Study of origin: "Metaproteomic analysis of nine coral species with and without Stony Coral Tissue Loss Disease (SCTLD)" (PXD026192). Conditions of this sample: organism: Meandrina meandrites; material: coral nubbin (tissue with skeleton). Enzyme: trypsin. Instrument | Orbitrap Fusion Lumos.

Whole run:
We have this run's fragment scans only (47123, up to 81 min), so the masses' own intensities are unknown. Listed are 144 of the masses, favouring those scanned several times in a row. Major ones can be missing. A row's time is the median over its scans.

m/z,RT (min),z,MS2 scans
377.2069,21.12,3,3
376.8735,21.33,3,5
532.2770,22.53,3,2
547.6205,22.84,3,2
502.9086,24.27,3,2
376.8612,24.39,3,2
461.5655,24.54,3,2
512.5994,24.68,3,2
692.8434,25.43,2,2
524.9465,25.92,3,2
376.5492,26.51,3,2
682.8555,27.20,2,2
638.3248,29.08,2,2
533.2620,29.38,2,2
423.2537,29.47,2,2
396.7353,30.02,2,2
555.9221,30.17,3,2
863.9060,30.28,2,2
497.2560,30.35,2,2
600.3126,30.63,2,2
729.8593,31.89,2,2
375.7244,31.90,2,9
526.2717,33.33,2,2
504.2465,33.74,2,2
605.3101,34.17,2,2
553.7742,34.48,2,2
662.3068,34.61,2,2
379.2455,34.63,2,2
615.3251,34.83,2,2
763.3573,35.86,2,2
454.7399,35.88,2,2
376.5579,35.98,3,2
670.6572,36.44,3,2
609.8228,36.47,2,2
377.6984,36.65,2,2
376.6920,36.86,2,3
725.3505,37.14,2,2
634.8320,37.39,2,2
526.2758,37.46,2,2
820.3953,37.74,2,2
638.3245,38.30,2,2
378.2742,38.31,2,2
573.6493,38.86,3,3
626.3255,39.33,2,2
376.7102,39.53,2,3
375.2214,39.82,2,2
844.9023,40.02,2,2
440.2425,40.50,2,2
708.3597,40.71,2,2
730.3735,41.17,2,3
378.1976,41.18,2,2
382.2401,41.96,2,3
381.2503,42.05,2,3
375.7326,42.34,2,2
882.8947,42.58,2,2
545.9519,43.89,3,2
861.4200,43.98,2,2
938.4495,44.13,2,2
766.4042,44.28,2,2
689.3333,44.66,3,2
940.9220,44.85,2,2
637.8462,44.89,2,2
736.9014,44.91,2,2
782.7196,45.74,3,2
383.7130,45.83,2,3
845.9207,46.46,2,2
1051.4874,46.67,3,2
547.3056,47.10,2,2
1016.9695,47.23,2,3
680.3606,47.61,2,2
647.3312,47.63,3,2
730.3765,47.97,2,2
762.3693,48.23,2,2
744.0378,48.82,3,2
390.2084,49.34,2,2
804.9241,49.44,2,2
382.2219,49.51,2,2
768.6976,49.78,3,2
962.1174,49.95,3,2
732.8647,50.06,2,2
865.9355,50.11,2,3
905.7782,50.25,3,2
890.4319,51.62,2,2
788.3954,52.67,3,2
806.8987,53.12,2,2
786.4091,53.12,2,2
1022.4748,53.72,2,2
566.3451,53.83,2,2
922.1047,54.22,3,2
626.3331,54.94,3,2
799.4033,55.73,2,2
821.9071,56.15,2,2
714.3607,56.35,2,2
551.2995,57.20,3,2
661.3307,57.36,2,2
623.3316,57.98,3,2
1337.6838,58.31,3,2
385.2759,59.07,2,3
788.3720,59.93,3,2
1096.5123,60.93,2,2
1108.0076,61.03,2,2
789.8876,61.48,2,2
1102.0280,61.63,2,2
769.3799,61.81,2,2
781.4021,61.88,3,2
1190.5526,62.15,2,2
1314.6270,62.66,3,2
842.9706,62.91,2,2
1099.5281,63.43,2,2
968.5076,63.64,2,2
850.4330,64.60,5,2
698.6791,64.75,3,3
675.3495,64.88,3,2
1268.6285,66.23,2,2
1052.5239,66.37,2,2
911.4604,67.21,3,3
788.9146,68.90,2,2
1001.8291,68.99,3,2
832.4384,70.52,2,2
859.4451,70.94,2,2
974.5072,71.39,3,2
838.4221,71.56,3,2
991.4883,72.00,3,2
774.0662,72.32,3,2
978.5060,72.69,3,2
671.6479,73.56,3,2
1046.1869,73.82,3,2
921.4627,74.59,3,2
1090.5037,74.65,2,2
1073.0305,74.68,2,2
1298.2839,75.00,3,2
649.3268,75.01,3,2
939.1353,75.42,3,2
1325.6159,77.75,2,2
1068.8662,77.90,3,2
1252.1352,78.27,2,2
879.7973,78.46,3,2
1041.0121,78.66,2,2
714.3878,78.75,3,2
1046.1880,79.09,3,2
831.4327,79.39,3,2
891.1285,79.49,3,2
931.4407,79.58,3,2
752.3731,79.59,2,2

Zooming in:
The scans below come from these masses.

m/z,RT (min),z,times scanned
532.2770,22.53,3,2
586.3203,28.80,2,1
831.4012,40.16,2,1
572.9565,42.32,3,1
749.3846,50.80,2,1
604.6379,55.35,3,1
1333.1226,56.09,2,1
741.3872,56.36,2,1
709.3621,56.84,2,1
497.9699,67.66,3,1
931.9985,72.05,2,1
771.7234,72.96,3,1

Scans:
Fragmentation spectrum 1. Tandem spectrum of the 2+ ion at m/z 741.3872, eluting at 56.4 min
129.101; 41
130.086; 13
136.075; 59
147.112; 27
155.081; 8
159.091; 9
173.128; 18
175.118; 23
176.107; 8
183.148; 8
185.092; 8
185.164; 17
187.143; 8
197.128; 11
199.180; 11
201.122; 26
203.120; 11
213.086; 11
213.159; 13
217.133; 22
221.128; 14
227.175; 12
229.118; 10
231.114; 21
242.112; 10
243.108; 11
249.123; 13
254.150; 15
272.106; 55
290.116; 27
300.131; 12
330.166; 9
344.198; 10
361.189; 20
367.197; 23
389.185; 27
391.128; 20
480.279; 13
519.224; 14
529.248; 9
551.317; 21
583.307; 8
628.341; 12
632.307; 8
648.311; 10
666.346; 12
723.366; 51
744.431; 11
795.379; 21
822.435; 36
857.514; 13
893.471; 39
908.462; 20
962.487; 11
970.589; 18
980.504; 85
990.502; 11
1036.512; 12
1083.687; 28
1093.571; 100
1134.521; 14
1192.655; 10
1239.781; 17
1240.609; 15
Interpretation: ASMVLSAVGDALGYK 0.99
Assigned peaks: y10 980.50; imm(Y) 136.08; b3-H2O 272.11; y7 723.37; y1-H2O 129.10; y9 893.47; y8 822.44; b3 290.12; y1 147.11; b4 389.19; internal LS 201.12; y3 367.20; internal MV 231.11; y5 551.32; a4 361.19; internal LS-CO 173.13; internal VL-CO 185.16; y1-NH3 130.09; y4 480.28; internal VL 213.16; y6 666.35; y10-H2O 962.49; internal MV-CO 203.12; internal MVL 344.20; y12 1192.66

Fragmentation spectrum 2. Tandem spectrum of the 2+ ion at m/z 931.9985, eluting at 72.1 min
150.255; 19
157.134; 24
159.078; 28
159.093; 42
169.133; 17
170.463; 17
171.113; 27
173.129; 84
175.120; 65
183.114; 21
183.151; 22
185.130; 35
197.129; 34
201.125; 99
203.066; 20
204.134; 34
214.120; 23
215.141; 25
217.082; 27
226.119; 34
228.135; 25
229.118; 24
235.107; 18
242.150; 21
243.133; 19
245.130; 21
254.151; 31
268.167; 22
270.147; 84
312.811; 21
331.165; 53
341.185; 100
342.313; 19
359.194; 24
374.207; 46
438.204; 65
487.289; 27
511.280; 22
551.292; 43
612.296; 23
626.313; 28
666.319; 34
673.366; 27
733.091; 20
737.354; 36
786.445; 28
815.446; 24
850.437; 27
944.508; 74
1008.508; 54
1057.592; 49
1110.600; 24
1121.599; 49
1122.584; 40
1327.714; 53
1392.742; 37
Interpretation: SLSALGNVISALADLSM[Oxidation]GK 0.99
Assigned peaks: b4-H2O 341.19; b2 201.13; a2 173.13; b3-H2O 270.15; y10-CH4SO 944.51; y4 438.20; y10 1008.51; y11 1121.60; y11-CH4SO 1057.59; y4-CH4SO 374.21; y5 551.29; y7 737.35; internal AL 185.13; y6 666.32; y2 204.13; b7-NH3 626.31; y8-CH4SO 786.45; internal SA 159.08; y5-CH4SO 487.29; internal LG 171.11; y8 850.44; b4 359.19; internal AL-CO 157.13; internal DL 229.12; internal NV 214.12; b2-H2O 183.11; internal ALG 242.15

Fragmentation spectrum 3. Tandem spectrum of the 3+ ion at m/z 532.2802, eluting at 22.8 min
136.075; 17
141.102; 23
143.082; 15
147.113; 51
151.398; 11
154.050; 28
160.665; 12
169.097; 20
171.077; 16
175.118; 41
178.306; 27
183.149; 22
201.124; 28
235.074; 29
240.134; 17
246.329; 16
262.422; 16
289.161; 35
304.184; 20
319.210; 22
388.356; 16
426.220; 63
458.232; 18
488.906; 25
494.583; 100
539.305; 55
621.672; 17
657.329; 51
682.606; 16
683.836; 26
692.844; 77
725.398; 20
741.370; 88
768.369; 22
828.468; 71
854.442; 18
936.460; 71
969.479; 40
Interpretation: IPASEKDESVLHNR 0.99
Assigned peaks: y13+++ 494.58; b7 741.37; y12++ 692.84; y3 426.22; y4 539.31; y11++ 657.33; y1 175.12; y8 969.48; y2 289.16; y12-H2O++ 683.84; internal PA-CO 141.10; a2 183.15; internal PA 169.10; y6 725.40; y7 854.44

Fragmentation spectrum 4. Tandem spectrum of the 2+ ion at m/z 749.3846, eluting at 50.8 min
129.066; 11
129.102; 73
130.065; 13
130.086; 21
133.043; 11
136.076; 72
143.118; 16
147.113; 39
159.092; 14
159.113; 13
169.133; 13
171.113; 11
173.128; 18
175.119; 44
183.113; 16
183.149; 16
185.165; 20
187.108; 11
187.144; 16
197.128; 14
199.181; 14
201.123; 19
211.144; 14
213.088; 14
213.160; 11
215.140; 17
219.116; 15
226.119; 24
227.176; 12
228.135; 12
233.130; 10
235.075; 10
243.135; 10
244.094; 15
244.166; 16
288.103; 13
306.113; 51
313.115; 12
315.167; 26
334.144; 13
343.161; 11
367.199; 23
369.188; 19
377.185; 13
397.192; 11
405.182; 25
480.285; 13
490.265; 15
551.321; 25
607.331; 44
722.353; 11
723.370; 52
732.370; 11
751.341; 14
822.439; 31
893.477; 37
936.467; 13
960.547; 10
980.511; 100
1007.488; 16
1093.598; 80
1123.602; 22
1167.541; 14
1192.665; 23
Against scan 1, this peptide measures about 15.99 Da heavier. Recurring here: that scan's y3, y4, y5, y7, y8, y9, y10 and y12. Moved by the same mass: scan 1's b3 to 306.11, b4 to 405.18.
Interpretation: ASM[Oxidation]VLSAVGDALGYK 0.99
Assigned peaks: y10 980.51; y11 1093.60; y1-H2O 129.10; imm(Y) 136.08; y7 723.37; b3 306.11; y1 147.11; y9 893.48; y8 822.44; internal SAVG 315.17; b4 405.18; y5 551.32; y3 367.20; y12 1192.67; y1-NH3 130.09; internal VL-CO 185.17; internal LS 201.12; internal LS-CO 173.13; internal AV-CO 143.12; internal LS-H2O 183.11; internal GDA 244.09; b3-H2O 288.10; a4 377.19; y4 480.29; internal SM[Oxidation]V 334.14; internal AVG 228.14; internal AV 171.11; internal AVGD 343.16; internal VL 213.16; internal SM[Oxidation] 235.08

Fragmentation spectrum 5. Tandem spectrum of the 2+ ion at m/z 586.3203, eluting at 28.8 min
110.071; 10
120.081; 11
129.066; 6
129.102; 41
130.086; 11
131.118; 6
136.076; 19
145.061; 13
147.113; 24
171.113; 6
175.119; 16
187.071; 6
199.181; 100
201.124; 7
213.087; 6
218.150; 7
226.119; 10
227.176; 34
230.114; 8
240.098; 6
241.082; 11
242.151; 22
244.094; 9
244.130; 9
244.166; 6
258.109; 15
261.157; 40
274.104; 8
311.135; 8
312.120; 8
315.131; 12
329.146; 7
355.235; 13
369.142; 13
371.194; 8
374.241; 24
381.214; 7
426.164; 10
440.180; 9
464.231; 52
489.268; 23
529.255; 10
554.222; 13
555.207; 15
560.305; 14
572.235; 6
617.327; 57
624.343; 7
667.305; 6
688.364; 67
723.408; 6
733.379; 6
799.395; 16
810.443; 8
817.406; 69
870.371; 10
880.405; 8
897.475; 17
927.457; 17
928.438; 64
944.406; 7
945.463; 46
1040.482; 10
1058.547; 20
Interpretation: ILQEAGADINK 0.99
Assigned peaks: a2 199.18; y8 817.41; y7 688.36; y9-NH3 928.44; y6 617.33; y9-H2O++ 464.23; y9 945.46; y1-H2O 129.10; y2 261.16; b2 227.18; y3 374.24; y1 147.11; y4 489.27; internal LQ 242.15; y10 1058.55; y9-H2O 927.46; y8-H2O 799.40; internal QE 258.11; y5 560.31; b3 355.24; internal AGAD 315.13; y1-NH3 130.09; internal GAD 244.09; y2-NH3 244.13; internal QE-CO 230.11; internal LQE 371.19; internal QEA-H2O 311.14; internal QEA 329.15; internal QE-H2O 240.10; internal AD 187.07; internal AG 129.07

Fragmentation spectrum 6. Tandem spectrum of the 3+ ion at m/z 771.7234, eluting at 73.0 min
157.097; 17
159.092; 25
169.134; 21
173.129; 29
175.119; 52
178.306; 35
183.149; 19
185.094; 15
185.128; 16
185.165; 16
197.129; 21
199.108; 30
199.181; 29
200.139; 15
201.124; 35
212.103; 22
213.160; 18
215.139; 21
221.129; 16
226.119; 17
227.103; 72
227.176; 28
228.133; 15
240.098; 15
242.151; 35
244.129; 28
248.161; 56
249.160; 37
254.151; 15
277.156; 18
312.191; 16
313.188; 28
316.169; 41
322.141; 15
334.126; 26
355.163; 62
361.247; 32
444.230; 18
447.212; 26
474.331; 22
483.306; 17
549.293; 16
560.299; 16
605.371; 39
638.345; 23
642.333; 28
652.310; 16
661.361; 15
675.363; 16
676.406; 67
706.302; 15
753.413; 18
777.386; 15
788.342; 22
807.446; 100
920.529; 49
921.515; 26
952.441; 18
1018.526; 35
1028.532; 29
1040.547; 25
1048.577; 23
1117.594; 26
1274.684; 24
Interpretation: YLGNEEVFSPEQIMAMLLTK 0.99
Assigned peaks: y7 807.45; y6 676.41; internal PEQ 355.16; y2 248.16; y8 920.53; b3-H2O 316.17; y5 605.37; a2 249.16; y3 361.25; internal IMAM 447.21; internal MAM 334.13; y11 1274.68; y9 1048.58; y4 474.33; b7-NH3 788.34; internal QIMA 444.23; b8 952.44; b2 277.16; b6 706.30

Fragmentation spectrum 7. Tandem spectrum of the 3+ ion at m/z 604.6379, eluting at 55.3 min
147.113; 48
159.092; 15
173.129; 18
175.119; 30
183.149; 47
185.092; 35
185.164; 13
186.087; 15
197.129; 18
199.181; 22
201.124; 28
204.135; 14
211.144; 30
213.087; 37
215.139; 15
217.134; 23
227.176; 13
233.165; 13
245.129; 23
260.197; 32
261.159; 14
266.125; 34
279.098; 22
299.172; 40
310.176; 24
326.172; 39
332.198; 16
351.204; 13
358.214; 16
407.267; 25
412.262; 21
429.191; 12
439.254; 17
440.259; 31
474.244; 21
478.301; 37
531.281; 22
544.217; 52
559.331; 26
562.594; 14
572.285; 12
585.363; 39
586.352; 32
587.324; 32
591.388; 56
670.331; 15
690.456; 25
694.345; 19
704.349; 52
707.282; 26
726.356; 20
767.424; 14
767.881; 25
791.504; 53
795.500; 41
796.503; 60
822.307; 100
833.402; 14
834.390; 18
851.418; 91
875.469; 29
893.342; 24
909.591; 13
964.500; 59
Interpretation: HQYDYDAQTVIAFLK 0.99
Assigned peaks: b6 822.31; y5 591.39; y7 791.50; b4 544.22; y1 147.11; y4 478.30; b2 266.13; y2 260.20; b5 707.28; y6 690.46; y3 407.27; b7 893.34; internal IAF 332.20; b14++ 833.40; y3++ 204.14; b3 429.19
Further peaks fit a co-eluting peptide: FPLFGGWQTR/2 at m/z 604.82, with y1 175.12; b2 245.13; b3 358.21; y6 704.35; y7 851.42; y8 964.50

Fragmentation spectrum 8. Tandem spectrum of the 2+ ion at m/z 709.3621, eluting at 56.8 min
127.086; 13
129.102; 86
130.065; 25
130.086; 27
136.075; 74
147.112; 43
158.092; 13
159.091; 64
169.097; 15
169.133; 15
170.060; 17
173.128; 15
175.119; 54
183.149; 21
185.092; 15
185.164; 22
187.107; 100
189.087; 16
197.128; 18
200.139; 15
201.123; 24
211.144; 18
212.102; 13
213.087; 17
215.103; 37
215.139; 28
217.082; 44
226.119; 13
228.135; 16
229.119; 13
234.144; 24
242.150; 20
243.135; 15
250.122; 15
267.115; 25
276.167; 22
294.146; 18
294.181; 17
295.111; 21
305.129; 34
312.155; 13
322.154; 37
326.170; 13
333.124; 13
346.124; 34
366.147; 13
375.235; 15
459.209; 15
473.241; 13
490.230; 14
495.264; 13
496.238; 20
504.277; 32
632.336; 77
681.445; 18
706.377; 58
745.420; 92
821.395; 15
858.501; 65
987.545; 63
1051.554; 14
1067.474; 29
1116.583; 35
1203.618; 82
Interpretation: DVSEELIQEVTR 0.99
Assigned peaks: a2 187.11; y6 745.42; y10 1203.62; y5 632.34; y7 858.50; y8 987.55; y1 175.12; b2 215.10; y9 1116.58; internal SEE 346.12; y4 504.28; y2 276.17; y3 375.24; internal SEEL 459.21; y1-NH3 158.09

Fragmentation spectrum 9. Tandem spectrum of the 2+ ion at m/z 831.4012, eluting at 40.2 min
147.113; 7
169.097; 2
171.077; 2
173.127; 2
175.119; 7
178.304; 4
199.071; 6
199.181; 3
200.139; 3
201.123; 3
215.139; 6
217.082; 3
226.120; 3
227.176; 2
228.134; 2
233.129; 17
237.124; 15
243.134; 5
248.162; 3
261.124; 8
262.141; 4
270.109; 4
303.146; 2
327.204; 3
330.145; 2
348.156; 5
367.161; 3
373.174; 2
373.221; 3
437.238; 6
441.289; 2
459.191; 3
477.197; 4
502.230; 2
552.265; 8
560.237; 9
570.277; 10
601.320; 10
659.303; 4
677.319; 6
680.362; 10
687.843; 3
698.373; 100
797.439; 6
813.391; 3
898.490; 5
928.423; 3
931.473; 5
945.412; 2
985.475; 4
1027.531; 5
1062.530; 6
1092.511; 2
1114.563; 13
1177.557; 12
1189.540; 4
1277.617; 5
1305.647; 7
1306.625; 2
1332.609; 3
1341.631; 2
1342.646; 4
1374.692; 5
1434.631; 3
Interpretation: ESAPYSETVPPLEDK 0.99
Assigned peaks: y6 698.37; internal PY-CO 233.13; y10 1114.56; y5 601.32; y6-H2O 680.36; internal PPLED 552.27; internal PY 261.12; y1 147.11; internal PYSETV 677.32; b2-H2O 199.07; internal PPLE 437.24; y7 797.44; internal LE-CO 215.14; y12 1374.69; internal PYS 348.16; y8 898.49; internal LE 243.13; y9 1027.53; y11 1277.62; internal PYSE 477.20; y2 262.14; b3-H2O 270.11; internal TV 201.12; y12++ 687.84; b2 217.08; b4-H2O 367.16; y3-H2O 373.17; internal AP 169.10; internal TV-CO 173.13; internal PYS-H2O 330.15

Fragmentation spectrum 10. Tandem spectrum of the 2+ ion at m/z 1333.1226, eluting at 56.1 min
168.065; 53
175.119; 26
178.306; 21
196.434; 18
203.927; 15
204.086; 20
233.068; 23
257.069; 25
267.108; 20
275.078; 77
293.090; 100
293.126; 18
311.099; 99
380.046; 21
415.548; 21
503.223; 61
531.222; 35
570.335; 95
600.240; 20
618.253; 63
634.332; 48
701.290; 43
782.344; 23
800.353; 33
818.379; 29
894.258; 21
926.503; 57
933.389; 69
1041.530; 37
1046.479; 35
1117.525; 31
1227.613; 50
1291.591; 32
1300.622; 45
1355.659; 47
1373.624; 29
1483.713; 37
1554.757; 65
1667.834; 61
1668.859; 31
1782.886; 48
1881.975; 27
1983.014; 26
Interpretation: YTEHSTVDLAQQWDQLDQLAM[Oxidation]R selected as M+1 0.90
Assigned peaks: y5-CH4SO 570.34; b8 933.39; y13-CH4SO 1554.76; b5 618.25; a4 503.22; y8-CH4SO 926.50; y10-CH4SO 1227.61; y5 634.33; y15-CH4SO 1782.89; precursor-CH4SO++ 1300.62; b6-H2O 701.29; y9-CH4SO 1041.53; b4 531.22; b9 1046.48; b7-H2O 800.35; y10 1291.59; b10 1117.53; b7 818.38; b12 1373.62; y1 175.12; b5-H2O 600.24

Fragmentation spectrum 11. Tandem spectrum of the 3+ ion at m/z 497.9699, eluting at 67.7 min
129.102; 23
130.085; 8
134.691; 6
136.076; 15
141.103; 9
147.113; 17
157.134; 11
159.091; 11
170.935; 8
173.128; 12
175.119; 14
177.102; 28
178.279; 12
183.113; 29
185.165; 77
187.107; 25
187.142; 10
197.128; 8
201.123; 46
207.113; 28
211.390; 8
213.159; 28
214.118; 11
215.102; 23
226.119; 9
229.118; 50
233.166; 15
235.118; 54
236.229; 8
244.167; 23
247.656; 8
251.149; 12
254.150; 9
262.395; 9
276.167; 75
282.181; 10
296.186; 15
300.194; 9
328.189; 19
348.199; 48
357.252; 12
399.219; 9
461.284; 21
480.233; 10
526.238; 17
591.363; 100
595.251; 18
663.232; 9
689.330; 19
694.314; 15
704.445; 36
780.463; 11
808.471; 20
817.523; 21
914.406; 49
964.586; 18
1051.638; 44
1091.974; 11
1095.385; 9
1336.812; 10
Interpretation: LDVISFILPHLPK 0.99
Assigned peaks: y5 591.36; b2 229.12; a2 201.12; y9 1051.64; y6 704.45; y2 244.17; y1-H2O 129.10; y7 817.52; internal ILPH 461.28; b3 328.19; y8 964.59; y1 147.11; y5++ 296.19; y3 357.25; a3 300.19; y4++ 247.66; y1-NH3 130.09

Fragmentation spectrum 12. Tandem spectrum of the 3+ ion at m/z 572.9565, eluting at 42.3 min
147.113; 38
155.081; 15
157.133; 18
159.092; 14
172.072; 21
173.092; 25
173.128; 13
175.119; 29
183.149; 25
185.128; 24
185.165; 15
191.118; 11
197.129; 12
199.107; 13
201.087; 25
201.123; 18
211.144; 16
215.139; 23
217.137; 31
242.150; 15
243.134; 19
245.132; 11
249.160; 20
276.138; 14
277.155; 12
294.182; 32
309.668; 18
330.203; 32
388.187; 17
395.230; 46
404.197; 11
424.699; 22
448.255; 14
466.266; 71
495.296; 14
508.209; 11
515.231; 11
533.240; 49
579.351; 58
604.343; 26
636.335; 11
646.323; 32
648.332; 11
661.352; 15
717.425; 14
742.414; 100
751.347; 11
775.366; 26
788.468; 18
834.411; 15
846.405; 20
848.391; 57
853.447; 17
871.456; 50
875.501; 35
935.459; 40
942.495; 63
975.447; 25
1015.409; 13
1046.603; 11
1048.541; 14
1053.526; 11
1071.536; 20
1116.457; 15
Interpretation: M[Oxidation]KQELEAEYLATFK 0.99
Assigned peaks: y6 742.41; y4 466.27; y8 942.50; y5 579.35; y7 871.46; b4 533.24; y3 395.23; y1 147.11; b5 646.32; y2 294.18; b6 775.37; internal AT 173.09; internal EA 201.09; b8 975.45; internal LA 185.13; internal EL-CO 215.14; b7 846.41; y9 1071.54; internal EL 243.13; internal LA-CO 157.13; b6++ 388.19; y7-H2O 853.45; internal AT-H2O 155.08; y4-H2O 448.26; b2 276.14; y2-NH3 277.16; y11-H2O++ 648.33; y9-H2O 1053.53; b3 404.20; b4-H2O 515.23

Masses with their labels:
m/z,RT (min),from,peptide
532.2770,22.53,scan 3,IPASEKDESVLHNR
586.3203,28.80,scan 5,ILQEAGADINK
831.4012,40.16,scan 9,ESAPYSETVPPLEDK
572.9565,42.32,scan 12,M[Oxidation]KQELEAEYLATFK
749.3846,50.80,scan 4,ASM[Oxidation]VLSAVGDALGYK
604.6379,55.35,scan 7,HQYDYDAQTVIAFLK
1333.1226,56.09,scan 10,YTEHSTVDLAQQWDQLDQLAM[Oxidation]R selected as M+1
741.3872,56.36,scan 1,ASMVLSAVGDALGYK
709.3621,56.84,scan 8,DVSEELIQEVTR
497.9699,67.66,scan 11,LDVISFILPHLPK
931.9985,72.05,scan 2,SLSALGNVISALADLSM[Oxidation]GK
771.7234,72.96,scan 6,YLGNEEVFSPEQIMAMLLTK